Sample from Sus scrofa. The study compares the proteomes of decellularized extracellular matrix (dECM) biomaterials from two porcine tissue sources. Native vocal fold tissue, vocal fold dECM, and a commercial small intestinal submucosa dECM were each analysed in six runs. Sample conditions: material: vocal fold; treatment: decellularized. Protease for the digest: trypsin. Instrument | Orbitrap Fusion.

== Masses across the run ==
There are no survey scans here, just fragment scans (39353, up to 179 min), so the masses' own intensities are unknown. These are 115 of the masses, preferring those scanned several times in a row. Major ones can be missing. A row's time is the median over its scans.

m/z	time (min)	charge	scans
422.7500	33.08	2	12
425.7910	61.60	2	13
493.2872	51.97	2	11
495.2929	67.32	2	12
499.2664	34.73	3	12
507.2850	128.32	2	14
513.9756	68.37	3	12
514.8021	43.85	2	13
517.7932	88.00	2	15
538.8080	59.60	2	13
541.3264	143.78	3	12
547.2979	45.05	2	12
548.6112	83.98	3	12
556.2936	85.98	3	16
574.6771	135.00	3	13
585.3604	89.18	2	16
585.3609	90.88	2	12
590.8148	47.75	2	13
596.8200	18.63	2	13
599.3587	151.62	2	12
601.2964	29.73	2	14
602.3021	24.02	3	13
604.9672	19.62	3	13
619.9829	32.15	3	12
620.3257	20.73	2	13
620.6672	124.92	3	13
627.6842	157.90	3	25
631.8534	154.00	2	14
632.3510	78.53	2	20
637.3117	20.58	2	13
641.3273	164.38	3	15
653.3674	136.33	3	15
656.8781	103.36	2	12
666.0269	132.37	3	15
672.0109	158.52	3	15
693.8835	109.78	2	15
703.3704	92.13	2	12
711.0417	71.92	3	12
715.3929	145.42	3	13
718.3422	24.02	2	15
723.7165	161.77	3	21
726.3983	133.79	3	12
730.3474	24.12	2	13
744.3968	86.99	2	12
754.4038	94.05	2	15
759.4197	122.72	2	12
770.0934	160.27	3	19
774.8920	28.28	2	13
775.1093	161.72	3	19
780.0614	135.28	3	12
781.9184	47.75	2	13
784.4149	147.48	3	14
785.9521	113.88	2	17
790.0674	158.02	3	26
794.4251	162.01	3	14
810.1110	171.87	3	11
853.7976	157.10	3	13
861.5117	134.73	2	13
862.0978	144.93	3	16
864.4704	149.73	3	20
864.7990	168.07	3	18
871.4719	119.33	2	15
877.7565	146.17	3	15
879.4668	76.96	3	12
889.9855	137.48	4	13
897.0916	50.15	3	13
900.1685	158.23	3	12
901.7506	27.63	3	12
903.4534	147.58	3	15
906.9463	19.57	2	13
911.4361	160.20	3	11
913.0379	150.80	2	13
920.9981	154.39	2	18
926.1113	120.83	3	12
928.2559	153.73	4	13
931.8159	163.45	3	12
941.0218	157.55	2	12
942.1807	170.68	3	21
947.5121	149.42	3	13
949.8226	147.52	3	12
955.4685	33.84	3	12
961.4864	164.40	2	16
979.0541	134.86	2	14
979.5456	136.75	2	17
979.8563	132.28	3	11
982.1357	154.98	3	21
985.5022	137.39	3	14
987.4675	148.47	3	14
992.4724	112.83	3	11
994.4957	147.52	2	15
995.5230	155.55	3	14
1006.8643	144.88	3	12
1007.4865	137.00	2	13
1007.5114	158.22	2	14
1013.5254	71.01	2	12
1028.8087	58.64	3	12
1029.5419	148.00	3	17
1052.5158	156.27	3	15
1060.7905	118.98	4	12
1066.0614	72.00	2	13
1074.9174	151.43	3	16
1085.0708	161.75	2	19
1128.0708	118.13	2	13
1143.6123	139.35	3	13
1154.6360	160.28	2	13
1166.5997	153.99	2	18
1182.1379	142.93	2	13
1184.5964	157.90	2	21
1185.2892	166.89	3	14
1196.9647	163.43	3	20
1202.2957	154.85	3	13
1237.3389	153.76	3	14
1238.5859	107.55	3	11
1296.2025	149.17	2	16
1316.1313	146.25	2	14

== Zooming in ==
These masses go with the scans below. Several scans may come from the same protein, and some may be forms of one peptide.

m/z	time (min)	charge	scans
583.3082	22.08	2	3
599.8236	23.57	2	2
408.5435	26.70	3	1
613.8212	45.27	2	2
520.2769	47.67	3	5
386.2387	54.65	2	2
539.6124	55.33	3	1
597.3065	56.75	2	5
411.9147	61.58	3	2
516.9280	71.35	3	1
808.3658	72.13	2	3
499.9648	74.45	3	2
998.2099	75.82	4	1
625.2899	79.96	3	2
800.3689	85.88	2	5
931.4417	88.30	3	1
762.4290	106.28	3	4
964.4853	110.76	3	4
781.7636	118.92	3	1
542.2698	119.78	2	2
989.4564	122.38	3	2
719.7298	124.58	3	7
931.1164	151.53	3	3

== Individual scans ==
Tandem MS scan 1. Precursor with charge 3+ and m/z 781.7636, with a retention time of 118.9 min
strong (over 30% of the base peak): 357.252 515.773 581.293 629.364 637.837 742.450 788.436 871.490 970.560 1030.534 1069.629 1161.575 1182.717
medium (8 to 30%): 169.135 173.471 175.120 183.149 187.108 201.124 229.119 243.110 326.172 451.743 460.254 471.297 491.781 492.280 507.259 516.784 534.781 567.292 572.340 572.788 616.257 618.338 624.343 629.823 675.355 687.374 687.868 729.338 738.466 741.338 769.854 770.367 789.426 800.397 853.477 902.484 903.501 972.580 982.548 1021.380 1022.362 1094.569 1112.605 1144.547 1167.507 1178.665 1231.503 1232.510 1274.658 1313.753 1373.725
Sequence: K[Carboxymethyl]AVFNGLNQMIVVELGTNPLK (confidence 0.75); or none of these (confidence 0.25)
Assigned peaks: 201.124 (int VE-CO); 229.119 (int VE); 243.110 (int NQ); 357.252 (y3); 451.743 (b8^2); 471.297 (y4); 507.259 (b9-NH3^2); 515.773 (b9^2); 572.340 (y5); 572.788 (b10-NH3^2); 581.293 (b10^2); 618.338 (b5); 629.364 (y6); 637.837 (b11^2); 675.355 (b6); 687.374 (b12^2); 742.450 (y7); 788.436 (b7); 853.477 (y8-H2O); 871.490 (y8); 902.484 (b8); 970.560 (y9); 1030.534 (b9); 1069.629 (y10); 1144.547 (b10-NH3); 1161.575 (b10); 1182.717 (y11); 1274.658 (b11); 1313.753 (y12); 1373.725 (b12)

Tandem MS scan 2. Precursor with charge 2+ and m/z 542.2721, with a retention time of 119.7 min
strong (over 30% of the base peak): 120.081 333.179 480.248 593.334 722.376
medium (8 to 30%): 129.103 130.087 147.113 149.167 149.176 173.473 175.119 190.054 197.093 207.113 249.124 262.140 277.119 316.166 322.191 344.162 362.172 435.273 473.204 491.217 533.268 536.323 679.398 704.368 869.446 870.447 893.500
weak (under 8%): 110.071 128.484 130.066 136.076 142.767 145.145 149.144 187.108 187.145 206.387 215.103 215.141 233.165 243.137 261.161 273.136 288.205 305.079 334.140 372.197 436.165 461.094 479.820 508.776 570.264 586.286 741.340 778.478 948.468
Sequence: [Formyl]-VSFELFADK (confidence 0.85); or none of these (confidence 0.15)
Assigned peaks: 120.081 (imm. F); 129.103 (y1-H2O); 130.087 (y1-NH3); 147.113 (y1); 187.108 (a2); 197.093 (b2-H2O); 215.103 (b2); 215.141 (int EL-CO); 233.165 (int LF-CO); 243.137 (int EL); 249.124 (int FE-CO); 261.161 (int LF); 262.140 (y2); 277.119 (int FE); 333.179 (y3); 334.140 (int FAD); 344.162 (b3-H2O); 362.172 (b3); 473.204 (b4-H2O); 480.248 (y4); 491.217 (b4); 533.268 (p-H2O^2); 586.286 (b5-H2O); 593.334 (y5); 704.368 (y6-H2O); 722.376 (y6); 869.446 (y7)

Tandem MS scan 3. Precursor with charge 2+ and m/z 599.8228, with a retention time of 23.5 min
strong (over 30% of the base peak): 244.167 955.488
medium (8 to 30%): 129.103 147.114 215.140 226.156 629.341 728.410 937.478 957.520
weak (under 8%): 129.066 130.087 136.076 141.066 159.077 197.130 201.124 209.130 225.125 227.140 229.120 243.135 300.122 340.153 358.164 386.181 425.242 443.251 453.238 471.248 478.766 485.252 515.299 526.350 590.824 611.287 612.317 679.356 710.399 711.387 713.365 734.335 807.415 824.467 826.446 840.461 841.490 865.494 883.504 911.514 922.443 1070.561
Sequence: EIDLVNRDPK (confidence 0.99)
Assigned peaks: 129.103 (y1-H2O); 130.087 (y1-NH3); 147.114 (y1); 201.124 (int ID-CO); 215.140 (a2); 225.125 (b2-H2O); 226.156 (y2-H2O); 227.140 (y2-NH3); 229.120 (int ID); 243.135 (b2); 244.167 (y2); 340.153 (b3-H2O); 358.164 (b3); 386.181 (int NRD); 443.251 (a4); 453.238 (b4-H2O); 471.248 (b4); 478.766 (y8^2); 485.252 (int VNRD); 515.299 (y4); 590.824 (p-H2O^2); 612.317 (y5-NH3); 629.341 (y5); 710.399 (y6-H2O); 711.387 (y6-NH3); 728.410 (y6); 824.467 (y7-NH3); 840.461 (b7); 841.490 (y7); 937.478 (b8-H2O); 955.488 (b8)

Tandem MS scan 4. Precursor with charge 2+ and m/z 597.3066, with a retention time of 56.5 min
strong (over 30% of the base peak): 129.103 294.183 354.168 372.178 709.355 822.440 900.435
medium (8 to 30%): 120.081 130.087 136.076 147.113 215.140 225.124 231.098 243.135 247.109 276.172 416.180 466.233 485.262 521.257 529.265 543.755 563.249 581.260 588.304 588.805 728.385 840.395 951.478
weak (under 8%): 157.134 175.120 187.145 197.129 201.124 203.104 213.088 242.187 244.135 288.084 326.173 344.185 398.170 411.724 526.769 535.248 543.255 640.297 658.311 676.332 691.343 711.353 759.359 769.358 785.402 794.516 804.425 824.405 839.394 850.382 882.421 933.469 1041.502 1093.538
Sequence: [Formyl]-ITEIKDGDFK (confidence 0.90)
Assigned peaks: 120.081 (imm. F); 129.103 (y1-H2O); 130.087 (y1-NH3); 147.113 (y1); 203.104 (int TE-CO); 213.088 (int TE-H2O); 215.140 (a2); 225.124 (b2-H2O); 231.098 (int TE); 242.187 (int IK); 243.135 (b2); 276.172 (y2-H2O); 288.084 (int DGD); 294.183 (y2); 344.185 (a3); 354.168 (b3-H2O); 372.178 (b3); 411.724 (y7^2); 416.180 (int KDGD); 466.233 (y4); 485.262 (b4); 526.769 (y9^2); 563.249 (y5-H2O); 581.260 (y5); 588.304 (p-H2O^2); 588.805 (p-H2O^2+i); 691.343 (y6-H2O); 709.355 (y6); 711.353 (b6-NH3); 728.385 (b6); 785.402 (b7); 804.425 (y7-H2O); 822.440 (y7); 882.421 (b8-H2O); 900.435 (b8); 933.469 (y8-H2O); 951.478 (y8)

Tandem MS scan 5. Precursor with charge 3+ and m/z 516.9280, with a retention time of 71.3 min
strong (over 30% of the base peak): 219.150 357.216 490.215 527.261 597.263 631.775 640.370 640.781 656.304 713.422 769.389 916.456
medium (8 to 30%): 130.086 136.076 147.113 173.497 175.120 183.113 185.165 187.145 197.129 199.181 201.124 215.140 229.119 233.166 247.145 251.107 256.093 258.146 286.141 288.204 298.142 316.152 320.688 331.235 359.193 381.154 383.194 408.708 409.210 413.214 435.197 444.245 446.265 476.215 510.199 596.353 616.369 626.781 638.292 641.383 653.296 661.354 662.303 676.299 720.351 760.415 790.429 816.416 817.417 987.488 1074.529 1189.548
Sequence: FVLDSAFLEGGHEK (confidence 0.99)
Assigned peaks: 130.086 (y1-NH3); 147.113 (y1); 219.150 (a2); 247.145 (b2); 258.146 (y2-H2O); 298.142 (int LDS-H2O); 316.152 (int LDS); 381.154 (int EGGH); 413.214 (y3); 527.261 (y5); 638.292 (y6-H2O); 656.304 (y6); 769.389 (y7); 916.456 (y8); 987.488 (y9); 1074.529 (y10); 1189.548 (y11)

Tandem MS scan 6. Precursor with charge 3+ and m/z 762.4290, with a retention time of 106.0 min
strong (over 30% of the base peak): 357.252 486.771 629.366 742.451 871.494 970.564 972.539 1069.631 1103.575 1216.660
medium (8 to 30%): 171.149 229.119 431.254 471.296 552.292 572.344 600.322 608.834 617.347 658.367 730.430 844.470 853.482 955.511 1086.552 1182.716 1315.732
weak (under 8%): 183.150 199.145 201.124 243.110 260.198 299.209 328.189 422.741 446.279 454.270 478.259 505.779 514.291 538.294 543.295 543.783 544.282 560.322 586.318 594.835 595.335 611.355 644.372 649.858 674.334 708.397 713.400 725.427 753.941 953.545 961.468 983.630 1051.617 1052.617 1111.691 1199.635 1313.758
Sequence: KAVFNGLNQMIVVELGTNPLK (confidence 0.99)
Assigned peaks: 171.149 (int VV-CO); 199.145 (int VV); 201.124 (int VE-CO); 229.119 (int VE); 243.110 (int NQ); 260.198 (y2); 299.209 (b3); 328.189 (int VVE); 357.252 (y3); 422.741 (b8^2); 446.279 (b4); 454.270 (y4-NH3); 471.296 (y4); 478.259 (b9-NH3^2); 486.771 (b9^2); 543.295 (b5-NH3); 543.783 (b10-NH3^2); 544.282 (b10-NH3^2+i); 552.292 (b10^2); 560.322 (b5); 572.344 (y5); 600.322 (b6-NH3); 608.834 (b11^2); 611.355 (y6-H2O); 617.347 (b6); 629.366 (y6); 649.858 (b12-NH3^2); 658.367 (b12^2); 713.400 (b7-NH3); 725.427 (y7-NH3); 730.430 (b7); 742.451 (y7); 844.470 (b8); 853.482 (y8-H2O); 871.494 (y8); 953.545 (y9-NH3); 955.511 (b9-NH3); 970.564 (y9); 972.539 (b9); 1051.617 (y10-H2O); 1052.617 (y10-H2O+i); 1069.631 (y10); 1086.552 (b10-NH3); 1103.575 (b10); 1182.716 (y11); 1199.635 (b11-NH3); 1216.660 (b11); 1313.758 (y12); 1315.732 (b12)

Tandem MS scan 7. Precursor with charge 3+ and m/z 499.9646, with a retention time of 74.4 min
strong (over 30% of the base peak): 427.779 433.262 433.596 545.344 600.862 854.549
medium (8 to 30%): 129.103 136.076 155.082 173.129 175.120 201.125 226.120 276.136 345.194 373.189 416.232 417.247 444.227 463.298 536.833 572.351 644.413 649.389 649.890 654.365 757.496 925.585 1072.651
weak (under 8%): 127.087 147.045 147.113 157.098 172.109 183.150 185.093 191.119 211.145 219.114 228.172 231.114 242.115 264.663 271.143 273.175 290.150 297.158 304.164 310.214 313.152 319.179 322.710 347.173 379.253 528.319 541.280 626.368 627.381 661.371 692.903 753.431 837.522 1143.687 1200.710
Sequence: ISPGAFAPLVKLER (confidence 0.99)
Assigned peaks: 127.087 (int PG-CO); 155.082 (int PG); 157.098 (int SP-CO); 173.129 (a2); 175.120 (y1); 183.150 (int PL-CO); 185.093 (int SP); 191.119 (int AF-CO); 201.125 (b2); 211.145 (int PL); 219.114 (int AF); 226.120 (int PGA); 228.172 (int VK); 242.115 (int SPG); 264.663 (y4-NH3^2); 273.175 (y4^2); 276.136 (int GAF); 290.150 (int AFA); 304.164 (y2); 310.214 (int PLV); 313.152 (int SPGA); 322.710 (y5^2); 347.173 (int GAFA); 373.189 (int PGAF); 379.253 (y6^2); 417.247 (y3); 427.779 (y7^2); 433.262 (y12^3); 433.596 (y12^3+i); 444.227 (int PGAFA); 463.298 (y8^2); 528.319 (y4-NH3); 536.833 (y9^2); 541.280 (int PGAFAP); 545.344 (y4); 572.351 (y10^2); 600.862 (y11^2); 627.381 (y5-NH3); 644.413 (y5); 649.389 (y12^2); 649.890 (y12^2+i); 692.903 (y13^2); 757.496 (y6); 837.522 (y7-NH3); 854.549 (y7); 925.585 (y8); 1072.651 (y9); 1143.687 (y10); 1200.710 (y11)

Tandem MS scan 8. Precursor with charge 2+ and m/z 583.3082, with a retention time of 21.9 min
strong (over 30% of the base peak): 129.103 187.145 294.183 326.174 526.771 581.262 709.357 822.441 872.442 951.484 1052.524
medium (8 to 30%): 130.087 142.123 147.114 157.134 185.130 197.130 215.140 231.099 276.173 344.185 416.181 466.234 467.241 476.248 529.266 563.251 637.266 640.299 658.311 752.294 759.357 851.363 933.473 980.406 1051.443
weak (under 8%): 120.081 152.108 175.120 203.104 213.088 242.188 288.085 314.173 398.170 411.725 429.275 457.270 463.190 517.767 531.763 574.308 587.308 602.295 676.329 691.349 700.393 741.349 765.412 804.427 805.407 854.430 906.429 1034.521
Relative to scan 4, the neutral mass is about 28.00 Da lighter. The peaks in common include scan 4's y2, y4, y5, y6, y7, y7^2, y8 and y9^2. Moved by the same mass: that scan's b2 to 215.140, b3 to 344.185, b4 to 457.270, b6 to 700.393, b8 to 872.442.
Sequence: ITEIKDGDFK (confidence 0.99)
Assigned peaks: 120.081 (imm. F); 129.103 (y1-H2O); 130.087 (y1-NH3); 147.114 (y1); 187.145 (a2); 197.130 (b2-H2O); 203.104 (int TE-CO); 213.088 (int TE-H2O); 215.140 (b2); 231.099 (int TE); 242.188 (int IK); 276.173 (y2-H2O); 288.085 (int DGD); 294.183 (y2); 326.174 (b3-H2O); 344.185 (b3); 411.725 (y7^2); 416.181 (int KDGD); 429.275 (a4); 457.270 (b4); 466.234 (y4); 467.241 (y8-H2O^2); 476.248 (y8^2); 517.767 (y9-H2O^2); 526.771 (y9^2); 563.251 (y5-H2O); 574.308 (p-H2O^2); 581.262 (y5); 691.349 (y6-H2O); 700.393 (b6); 709.357 (y6); 804.427 (y7-H2O); 805.407 (y7-NH3); 822.441 (y7); 854.430 (b8-H2O); 872.442 (b8); 933.473 (y8-H2O); 951.484 (y8); 1034.521 (y9-H2O); 1052.524 (y9)

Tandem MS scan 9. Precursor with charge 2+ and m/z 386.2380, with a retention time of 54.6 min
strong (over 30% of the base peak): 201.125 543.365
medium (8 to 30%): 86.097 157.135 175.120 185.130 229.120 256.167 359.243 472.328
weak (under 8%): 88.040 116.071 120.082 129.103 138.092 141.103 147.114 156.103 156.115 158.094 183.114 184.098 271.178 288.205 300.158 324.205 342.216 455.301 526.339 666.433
Sequence: DLALAIR (confidence 0.85); or none of these (confidence 0.15)
Assigned peaks: 86.097 (imm. L/I); 88.040 (a1); 157.135 (int LA-CO); 158.094 (y1-NH3); 175.120 (y1); 185.130 (int LA); 201.125 (a2); 229.120 (b2); 256.167 (int ALA); 271.178 (y2-NH3); 288.205 (y2); 300.158 (b3); 342.216 (y3-NH3); 359.243 (y3); 455.301 (y4-NH3); 472.328 (y4); 526.339 (y5-NH3); 543.365 (y5)

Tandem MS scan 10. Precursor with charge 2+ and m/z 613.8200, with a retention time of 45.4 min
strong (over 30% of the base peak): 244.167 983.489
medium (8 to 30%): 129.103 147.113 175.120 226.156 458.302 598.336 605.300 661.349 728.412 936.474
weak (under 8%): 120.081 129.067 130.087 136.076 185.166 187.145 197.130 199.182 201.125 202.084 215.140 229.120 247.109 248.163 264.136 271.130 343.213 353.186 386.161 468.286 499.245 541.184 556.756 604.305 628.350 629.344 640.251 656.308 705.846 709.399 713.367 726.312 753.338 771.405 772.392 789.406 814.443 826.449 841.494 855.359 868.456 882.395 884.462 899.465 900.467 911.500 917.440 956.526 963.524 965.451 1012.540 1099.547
Compared with scan 3, this peptide measures about 27.99 Da heavier. Shared peaks include that scan's y1, y2, y5, y6 and y7. Moved by the same mass: scan 3's b2 to 271.130, b3 to 386.161, b4 to 499.245, b7 to 868.456, b8 to 983.489.
Sequence: [Formyl]-EIDLVNRDPK (confidence 0.85); or none of these (confidence 0.15)
Assigned peaks: 129.103 (y1-H2O); 130.087 (y1-NH3); 147.113 (y1); 201.125 (int ID-CO); 226.156 (y2-H2O); 229.120 (int ID); 244.167 (y2); 271.130 (b2); 386.161 (b3); 499.245 (b4); 629.344 (y5); 728.412 (y6); 841.494 (y7); 868.456 (b7); 956.526 (y8); 983.489 (b8)

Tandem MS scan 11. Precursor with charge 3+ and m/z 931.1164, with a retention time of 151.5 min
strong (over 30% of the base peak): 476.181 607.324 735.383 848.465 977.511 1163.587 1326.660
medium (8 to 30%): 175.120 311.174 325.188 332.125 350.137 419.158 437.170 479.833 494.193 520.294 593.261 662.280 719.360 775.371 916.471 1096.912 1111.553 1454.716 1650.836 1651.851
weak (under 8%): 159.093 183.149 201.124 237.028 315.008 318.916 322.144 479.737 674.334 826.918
Sequence: [Formyl]-ASYSGVSLFSNPVQYWEIQPSTFR (confidence 0.85); or none of these (confidence 0.15)
Assigned peaks: 159.093 (imm. W); 175.120 (y1); 201.124 (int SL); 311.174 (int NPV); 322.144 (a3); 325.188 (int PVQ); 332.125 (b3-H2O); 350.137 (b3); 419.158 (b4-H2O); 437.170 (b4); 476.181 (b5-H2O); 494.193 (b5); 593.261 (b6); 607.324 (y5); 662.280 (b7-H2O); 674.334 (int PVQYW); 735.383 (y6); 775.371 (b8-H2O); 848.465 (y7); 977.511 (y8); 1163.587 (y9); 1326.660 (y10); 1454.716 (y11); 1650.836 (y13); 1651.851 (y13+i)

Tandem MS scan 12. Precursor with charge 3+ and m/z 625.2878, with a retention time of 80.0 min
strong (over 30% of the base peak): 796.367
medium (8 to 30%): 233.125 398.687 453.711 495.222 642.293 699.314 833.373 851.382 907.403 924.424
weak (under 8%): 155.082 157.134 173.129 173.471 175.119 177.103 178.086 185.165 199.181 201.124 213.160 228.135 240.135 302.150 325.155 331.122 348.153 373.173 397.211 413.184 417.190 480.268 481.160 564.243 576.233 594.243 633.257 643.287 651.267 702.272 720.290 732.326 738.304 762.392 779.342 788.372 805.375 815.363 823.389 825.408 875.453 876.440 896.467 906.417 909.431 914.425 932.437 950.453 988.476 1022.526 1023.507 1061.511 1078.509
Sequence: unassigned

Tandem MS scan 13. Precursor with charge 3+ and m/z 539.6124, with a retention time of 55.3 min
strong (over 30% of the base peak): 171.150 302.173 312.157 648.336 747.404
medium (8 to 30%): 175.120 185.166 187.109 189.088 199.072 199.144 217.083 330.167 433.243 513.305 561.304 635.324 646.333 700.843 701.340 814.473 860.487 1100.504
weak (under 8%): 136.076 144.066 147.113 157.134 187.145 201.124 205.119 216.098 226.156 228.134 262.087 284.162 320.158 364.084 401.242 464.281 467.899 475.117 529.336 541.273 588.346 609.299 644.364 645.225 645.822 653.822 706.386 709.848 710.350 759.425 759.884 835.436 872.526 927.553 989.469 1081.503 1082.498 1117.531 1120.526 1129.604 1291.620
Sequence: none found

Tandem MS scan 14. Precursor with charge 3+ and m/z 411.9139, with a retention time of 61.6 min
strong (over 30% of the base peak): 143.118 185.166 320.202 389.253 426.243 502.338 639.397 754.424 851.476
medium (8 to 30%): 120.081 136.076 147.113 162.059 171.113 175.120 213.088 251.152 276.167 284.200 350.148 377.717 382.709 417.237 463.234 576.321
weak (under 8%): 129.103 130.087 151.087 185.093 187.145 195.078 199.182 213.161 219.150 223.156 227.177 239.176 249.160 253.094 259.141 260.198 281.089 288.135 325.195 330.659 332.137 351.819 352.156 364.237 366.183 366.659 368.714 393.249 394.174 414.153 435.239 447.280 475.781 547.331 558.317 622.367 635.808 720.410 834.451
Sequence: GLLVPDHLITR (confidence 0.99)
Assigned peaks: 143.118 (a2); 171.113 (b2); 175.120 (y1); 185.093 (int PD-CO); 185.166 (int LV-CO); 199.182 (int LL-CO); 213.088 (int PD); 213.161 (int LV); 223.156 (int HL-CO); 227.177 (int LL); 251.152 (int HL); 253.094 (int DH); 259.141 (y2-NH3); 276.167 (y2); 284.200 (b3); 320.202 (y5^2); 350.148 (int PDH); 364.237 (int HLI); 368.714 (y6-H2O^2); 377.717 (y6^2); 389.253 (y3); 417.237 (y7-H2O^2); 426.243 (y7^2); 463.234 (int PDHL); 475.781 (y8^2); 502.338 (y4); 576.321 (int PDHLI); 622.367 (y5-NH3); 639.397 (y5); 754.424 (y6); 834.451 (y7-NH3); 851.476 (y7)

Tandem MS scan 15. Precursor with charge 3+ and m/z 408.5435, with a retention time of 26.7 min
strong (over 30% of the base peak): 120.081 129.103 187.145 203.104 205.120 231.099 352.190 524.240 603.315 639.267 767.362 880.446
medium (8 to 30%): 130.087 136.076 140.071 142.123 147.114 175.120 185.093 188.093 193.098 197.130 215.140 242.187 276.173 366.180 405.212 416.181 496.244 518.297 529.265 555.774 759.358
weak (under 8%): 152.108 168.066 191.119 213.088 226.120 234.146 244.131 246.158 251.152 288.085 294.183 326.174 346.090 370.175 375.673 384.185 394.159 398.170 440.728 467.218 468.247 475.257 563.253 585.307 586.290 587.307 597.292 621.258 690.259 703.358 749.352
Sequence: no peptide assigned

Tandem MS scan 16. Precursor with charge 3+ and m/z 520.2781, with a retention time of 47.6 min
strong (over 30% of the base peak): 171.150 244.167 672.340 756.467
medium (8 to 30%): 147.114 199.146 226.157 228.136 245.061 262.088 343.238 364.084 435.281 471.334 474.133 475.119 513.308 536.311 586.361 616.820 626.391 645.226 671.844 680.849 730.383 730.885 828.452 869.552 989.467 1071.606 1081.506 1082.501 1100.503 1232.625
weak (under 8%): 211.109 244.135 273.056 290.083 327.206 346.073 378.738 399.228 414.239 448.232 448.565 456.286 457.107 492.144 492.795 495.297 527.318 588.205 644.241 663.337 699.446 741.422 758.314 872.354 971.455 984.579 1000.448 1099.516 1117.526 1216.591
Sequence: VVQC[Carboxymethyl]SDLGLDKVPK (confidence 0.99)
Assigned peaks: 147.114 (y1); 171.150 (a2); 199.146 (b2); 226.157 (y2-H2O); 228.136 (int VQ); 244.167 (y2); 262.088 (int QC[Carboxymethyl]-CO); 290.083 (int QC[Carboxymethyl]); 327.206 (b3); 343.238 (y3); 346.073 (int C[Carboxymethyl]SD-H2O); 364.084 (int C[Carboxymethyl]SD); 378.738 (y7^2); 399.228 (int DLGL); 414.239 (int GLDK); 435.281 (y8^2); 456.286 (int LDKV); 471.334 (y4); 492.144 (int QC[Carboxymethyl]SD); 492.795 (y9^2); 536.311 (y10^2); 586.361 (y5); 616.820 (y11^2); 671.844 (y12-H2O^2); 672.340 (y12-NH3^2); 680.849 (y12^2); 699.446 (y6); 730.383 (y13^2); 730.885 (y13^2+i); 756.467 (y7); 869.552 (y8); 984.579 (y9); 1071.606 (y10); 1216.591 (b11); 1232.625 (y11)

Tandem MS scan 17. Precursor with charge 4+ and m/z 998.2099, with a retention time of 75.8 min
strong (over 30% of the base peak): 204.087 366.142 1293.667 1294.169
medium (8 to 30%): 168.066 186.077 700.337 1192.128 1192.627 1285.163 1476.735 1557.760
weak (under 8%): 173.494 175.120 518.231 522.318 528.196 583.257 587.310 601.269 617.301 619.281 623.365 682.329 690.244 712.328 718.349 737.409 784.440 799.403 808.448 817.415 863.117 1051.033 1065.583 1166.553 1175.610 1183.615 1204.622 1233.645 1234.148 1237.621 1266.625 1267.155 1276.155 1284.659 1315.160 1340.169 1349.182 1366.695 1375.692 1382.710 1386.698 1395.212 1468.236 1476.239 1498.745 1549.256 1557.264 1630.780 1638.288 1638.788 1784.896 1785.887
Sequence: LGLGFNSISTVDN[Glycan:HexNAc4Hex4Fuc1]GSLANTPHLR (confidence 0.90)
Assigned peaks: 168.066 (HexNAc-2H2O); 175.120 (y1); 186.077 (HexNAc-H2O); 204.087 (HexNAc); 366.142 (HexHexNAc); 522.318 (y4); 528.196 (Hex2HexNAc); 623.365 (y5); 737.409 (y6); 784.440 (b8-H2O); 808.448 (y7); 1065.583 (y10); 1192.128 (Y0^2); 1192.627 (Y0^2+i); 1204.622 (b12); 1293.667 (Y1^2); 1294.169 (Y1^2+i); 1366.695 (Y1+Fuc^2); 1375.692 (b14); 1395.212 (Y2^2); 1468.236 (Y2+Fuc^2); 1476.239 (Y3^2); 1476.735 (Y3^2+i); 1557.264 (Y4^2); 1557.760 (Y4^2+i); 1638.288 (Y5^2); 1638.788 (Y5^2+i)

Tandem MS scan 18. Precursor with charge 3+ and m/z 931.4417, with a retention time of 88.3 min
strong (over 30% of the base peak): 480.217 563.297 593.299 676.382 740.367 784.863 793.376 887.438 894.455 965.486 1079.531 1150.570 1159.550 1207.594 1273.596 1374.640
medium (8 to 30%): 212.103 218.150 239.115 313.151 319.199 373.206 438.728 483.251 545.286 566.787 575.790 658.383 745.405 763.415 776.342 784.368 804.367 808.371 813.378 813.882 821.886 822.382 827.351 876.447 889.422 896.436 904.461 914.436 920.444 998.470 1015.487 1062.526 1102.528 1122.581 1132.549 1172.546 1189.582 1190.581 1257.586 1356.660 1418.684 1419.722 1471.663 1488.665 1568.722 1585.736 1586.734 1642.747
Sequence: HTGPGILSMANAGPNTNGSQFFIC[Carboxymethyl]TAK (confidence 0.99)
Assigned peaks: 212.103 (int PN); 218.150 (y2); 239.115 (b2); 313.151 (int PNT); 319.199 (y3); 373.206 (b8-H2O^2); 438.728 (b9-H2O^2); 480.217 (y4); 483.251 (b10^2); 545.286 (b6-H2O); 563.297 (b6); 566.787 (b12-H2O^2); 575.790 (b12^2); 593.299 (y5); 676.382 (b7); 740.367 (y6); 745.405 (b8-H2O); 763.415 (b8); 784.368 (y14-H2O^2); 784.863 (y14-NH3^2); 793.376 (y14^2); 813.378 (y15-NH3^2); 813.882 (y15-NH3^2+i); 821.886 (y15^2); 822.382 (y15^2+i); 876.447 (b9-H2O); 887.438 (y7); 889.422 (b19^2); 894.455 (b9); 965.486 (b10); 998.470 (y8-NH3); 1015.487 (y8); 1079.531 (b11); 1102.528 (y9); 1122.581 (a12); 1132.549 (b12-H2O); 1150.570 (b12); 1159.550 (y10); 1189.582 (b13-H2O); 1190.581 (b13-NH3); 1207.594 (b13); 1273.596 (y11); 1374.640 (y12); 1418.684 (b15); 1471.663 (y13-NH3); 1568.722 (y14-NH3); 1585.736 (y14); 1586.734 (y14+i); 1642.747 (y15)

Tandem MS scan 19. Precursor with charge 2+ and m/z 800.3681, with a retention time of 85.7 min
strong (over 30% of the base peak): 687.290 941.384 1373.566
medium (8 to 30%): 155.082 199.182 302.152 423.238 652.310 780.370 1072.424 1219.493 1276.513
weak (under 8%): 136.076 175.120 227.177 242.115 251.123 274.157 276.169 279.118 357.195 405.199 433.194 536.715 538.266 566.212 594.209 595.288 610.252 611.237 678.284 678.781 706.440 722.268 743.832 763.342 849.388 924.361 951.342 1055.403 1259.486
Sequence: IIPGFMC[Carboxymethyl]QGGDFTR (confidence 0.99)
Assigned peaks: 155.082 (int PG); 175.120 (y1); 199.182 (a2); 227.177 (b2); 251.123 (int FM-CO); 276.169 (y2); 279.118 (int FM); 302.152 (int PGF); 423.238 (y3); 433.194 (int PGFM); 536.715 (y9^2); 538.266 (y4); 594.209 (int PGFMC[Carboxymethyl]); 595.288 (y5); 610.252 (y10^2); 652.310 (y6); 678.284 (y12-H2O^2); 678.781 (y12-NH3^2); 687.290 (y12^2); 722.268 (int PGFMC[Carboxymethyl]Q); 743.832 (y13^2); 763.342 (y7-NH3); 780.370 (y7); 924.361 (y8-NH3); 941.384 (y8); 1055.403 (y9-NH3); 1072.424 (y9); 1219.493 (y10); 1259.486 (y11-NH3); 1276.513 (y11); 1373.566 (y12)

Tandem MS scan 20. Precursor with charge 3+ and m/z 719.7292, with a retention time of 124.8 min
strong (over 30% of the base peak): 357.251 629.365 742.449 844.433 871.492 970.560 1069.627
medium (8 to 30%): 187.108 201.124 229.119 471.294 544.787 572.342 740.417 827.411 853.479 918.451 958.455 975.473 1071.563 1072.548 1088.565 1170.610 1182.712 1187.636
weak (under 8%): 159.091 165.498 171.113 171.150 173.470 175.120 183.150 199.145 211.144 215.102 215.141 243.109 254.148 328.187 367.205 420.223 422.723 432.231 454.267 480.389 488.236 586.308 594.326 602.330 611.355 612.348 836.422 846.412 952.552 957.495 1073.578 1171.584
Against scan 6, the neutral mass is about 128.10 Da lighter. Shared peaks include scan 6's y4, y5, y6, y7, y8, y9, y10 and y11. Moved by the same mass: that scan's b3 to 171.113 (b2 here), b5 to 432.231 (b4 here), b7 to 602.330 (b6 here), b9 to 844.433 (b8 here), b10 to 975.473 (b9 here).
Sequence: AVFNGLNQMIVVELGTNPLK (confidence 0.99)
Assigned peaks: 171.113 (b2); 171.150 (int VV-CO); 183.150 (int PL-CO); 199.145 (int VV); 201.124 (int VE-CO); 211.144 (int PL); 229.119 (int VE); 243.109 (int NQ); 328.187 (int VVE); 357.251 (y3); 432.231 (b4); 454.267 (y4-NH3); 471.294 (y4); 572.342 (y5); 602.330 (b6); 611.355 (y6-H2O); 629.365 (y6); 742.449 (y7); 827.411 (b8-NH3); 844.433 (b8); 853.479 (y8-H2O); 871.492 (y8); 952.552 (y9-H2O); 958.455 (b9-NH3); 970.560 (y9); 975.473 (b9); 1069.627 (y10); 1088.565 (b10); 1170.610 (b11-NH3); 1182.712 (y11); 1187.636 (b11)

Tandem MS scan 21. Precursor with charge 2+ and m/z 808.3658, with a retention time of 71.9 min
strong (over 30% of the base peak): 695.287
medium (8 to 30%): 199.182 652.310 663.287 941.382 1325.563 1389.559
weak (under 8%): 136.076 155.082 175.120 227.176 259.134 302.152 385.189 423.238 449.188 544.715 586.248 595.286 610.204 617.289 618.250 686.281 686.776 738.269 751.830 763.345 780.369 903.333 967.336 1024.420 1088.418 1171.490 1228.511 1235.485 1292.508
Compared with scan 19, this peptide measures about 16.00 Da heavier. Recurring here: scan 19's b2, y1, y3, y5, y6, y7 and y8. Shifted by that mass, divided by the ion's charge: scan 19's y9 to 1088.418, y9^2 to 544.715, y10 to 1235.485, y10^2 to 618.250, y11 to 1292.508.
Sequence: IIPGFM[Oxidation]C[Carboxymethyl]QGGDFTR (confidence 0.99)
Assigned peaks: 155.082 (int PG); 175.120 (y1); 199.182 (a2); 227.176 (b2); 302.152 (int PGF); 423.238 (y3); 449.188 (int PGFM[Oxidation]); 544.715 (y9^2); 586.248 (y10-CH4SO^2); 595.286 (y5); 610.204 (int PGFM[Oxidation]C[Carboxymethyl]); 618.250 (y10^2); 652.310 (y6); 663.287 (y12-CH4SO^2); 686.281 (y12-H2O^2); 686.776 (y12-NH3^2); 695.287 (y12^2); 751.830 (y13^2); 763.345 (y7-NH3); 780.369 (y7); 941.382 (y8); 1024.420 (y9-CH4SO); 1088.418 (y9); 1171.490 (y10-CH4SO); 1228.511 (y11-CH4SO); 1235.485 (y10); 1292.508 (y11); 1325.563 (y12-CH4SO); 1389.559 (y12)

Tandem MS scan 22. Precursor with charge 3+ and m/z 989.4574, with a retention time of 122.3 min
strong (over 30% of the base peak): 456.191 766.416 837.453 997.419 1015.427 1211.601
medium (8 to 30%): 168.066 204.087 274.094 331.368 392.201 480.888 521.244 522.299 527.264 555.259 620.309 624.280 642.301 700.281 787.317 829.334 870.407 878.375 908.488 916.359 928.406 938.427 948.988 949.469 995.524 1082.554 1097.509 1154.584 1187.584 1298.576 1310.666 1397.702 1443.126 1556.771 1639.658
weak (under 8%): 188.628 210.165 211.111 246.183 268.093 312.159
Sequence: SPVDESGDEVPWGDVSVESSAAPFFEVK (confidence 0.99)
Assigned peaks: 246.183 (y2); 312.159 (int PVD); 392.201 (int PFF); 456.191 (int PWGD); 521.244 (int PFFE); 522.299 (y4); 555.259 (int PWGDV); 620.309 (int PFFEV); 766.416 (y6); 787.317 (b8); 837.453 (y7); 908.488 (y8); 916.359 (b9); 995.524 (y9); 997.419 (b10-H2O); 1015.427 (b10); 1082.554 (y10); 1211.601 (y11); 1298.576 (b12); 1310.666 (y12); 1397.702 (y13)

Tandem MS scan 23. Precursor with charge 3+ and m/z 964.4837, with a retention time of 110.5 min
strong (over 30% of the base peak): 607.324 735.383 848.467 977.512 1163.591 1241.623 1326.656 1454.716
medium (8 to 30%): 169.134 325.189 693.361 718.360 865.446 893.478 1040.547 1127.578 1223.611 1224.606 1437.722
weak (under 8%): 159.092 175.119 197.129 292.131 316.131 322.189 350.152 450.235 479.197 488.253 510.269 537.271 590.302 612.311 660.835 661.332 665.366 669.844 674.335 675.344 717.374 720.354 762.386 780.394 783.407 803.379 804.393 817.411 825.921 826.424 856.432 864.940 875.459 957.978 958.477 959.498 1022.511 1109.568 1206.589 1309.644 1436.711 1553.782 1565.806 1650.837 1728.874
Relative to scan 11, this peptide measures about 100.10 Da heavier. Shared peaks include that scan's y5, y6, y7, y8, y9, y10, y11 and y13. Moved by the same mass: scan 11's b3 to 450.235 (b4 here), b4 to 537.271 (b5 here), b6 to 693.361 (b7 here).
Sequence: KASYSGVSLFSNPVQYWEIQPSTFR (confidence 0.99)
Assigned peaks: 159.092 (imm. W); 169.134 (int PV-CO); 175.119 (y1); 197.129 (int PV); 292.131 (int QY); 316.131 (int WE); 322.189 (y2); 325.189 (int PVQ); 350.152 (int YW); 450.235 (b4); 479.197 (int YWE); 488.253 (int PVQY); 510.269 (y4); 537.271 (b5); 590.302 (y5-NH3); 607.324 (y5); 612.311 (b12-H2O^2); 660.835 (b13-H2O^2); 661.332 (b13-NH3^2); 665.366 (a7); 669.844 (b13^2); 674.335 (int PVQYW); 675.344 (b7-H2O); 693.361 (b7); 717.374 (y6-H2O); 718.360 (y6-NH3); 735.383 (y6); 762.386 (b8-H2O); 780.394 (b8); 783.407 (b15^2); 803.379 (int PVQYWE); 817.411 (y13-NH3^2); 825.921 (y13^2); 826.424 (y13^2+i); 848.467 (y7); 856.432 (b16-NH3^2); 864.940 (b16^2); 865.446 (b16^2+i); 893.478 (b9); 957.978 (b17^2); 958.477 (p-H2O^3); 959.498 (y8-H2O); 977.512 (y8); 1040.547 (b10); 1109.568 (b11-H2O); 1127.578 (b11); 1163.591 (y9); 1223.611 (b12-H2O); 1224.606 (b12-NH3); 1241.623 (b12); 1326.656 (y10); 1436.711 (y11-H2O); 1454.716 (y11); 1553.782 (y12); 1565.806 (b15); 1650.837 (y13); 1728.874 (b16)

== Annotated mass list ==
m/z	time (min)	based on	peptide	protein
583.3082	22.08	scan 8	ITEIKDGDFK	DCN
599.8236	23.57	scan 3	EIDLVNRDPK	CAV1 (or a close relative)
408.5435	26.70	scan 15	not assigned	-
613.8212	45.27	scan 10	[Formyl]-EIDLVNRDPK	CAV1 (or a close relative)
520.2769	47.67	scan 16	VVQC[Carboxymethyl]SDLGLDKVPK	DCN
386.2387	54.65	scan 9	DLALAIR	Macrophage-capping protein (A0A480LDN1)
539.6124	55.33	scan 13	not assigned	-
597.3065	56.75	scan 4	[Formyl]-ITEIKDGDFK	DCN
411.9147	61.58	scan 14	GLLVPDHLITR	AK4
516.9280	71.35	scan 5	FVLDSAFLEGGHEK	PrdX deacylase domain-containing protein 1 (A0A8D0YB73)
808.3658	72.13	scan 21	IIPGFM[Oxidation]C[Carboxymethyl]QGGDFTR	PPIA
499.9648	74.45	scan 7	ISPGAFAPLVKLER	DCN
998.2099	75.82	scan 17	LGLGFNSISTVDN[Glycan:HexNAc4Hex4Fuc1]GSLANTPHLR	DCN
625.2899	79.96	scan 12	not assigned	-
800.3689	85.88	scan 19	IIPGFMC[Carboxymethyl]QGGDFTR	PPIA
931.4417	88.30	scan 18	HTGPGILSMANAGPNTNGSQFFIC[Carboxymethyl]TAK	PPIA
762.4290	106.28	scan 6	KAVFNGLNQMIVVELGTNPLK	DCN
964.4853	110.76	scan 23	KASYSGVSLFSNPVQYWEIQPSTFR	DCN
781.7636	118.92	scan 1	K[Carboxymethyl]AVFNGLNQMIVVELGTNPLK (uncertain)	DCN, if the peptide is right
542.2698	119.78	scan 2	[Formyl]-VSFELFADK	PPIA
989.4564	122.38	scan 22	SPVDESGDEVPWGDVSVESSAAPFFEVK	Palladin (A0A8D1TUU9)
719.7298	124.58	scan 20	AVFNGLNQMIVVELGTNPLK	DCN
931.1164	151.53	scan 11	[Formyl]-ASYSGVSLFSNPVQYWEIQPSTFR	DCN

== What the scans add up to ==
- Scans 2, 18, 19 and 21: 3 peptides of Peptidyl-prolyl cis-trans isomerase A (PPIA, P62936). These scans cover residues 20-28, 56-69 and 92-118 of its 164 residues.
- Scans 4, 6, 7, 8, 11, 16, 17, 20 and 23: 8 peptides of Decorin (DCN, Q9XSD9). These scans cover residues 65-78, 94-103, 121-134, 168-188, 251-273 and 322-346 of its 360 residues. Scan 1 may belong here too.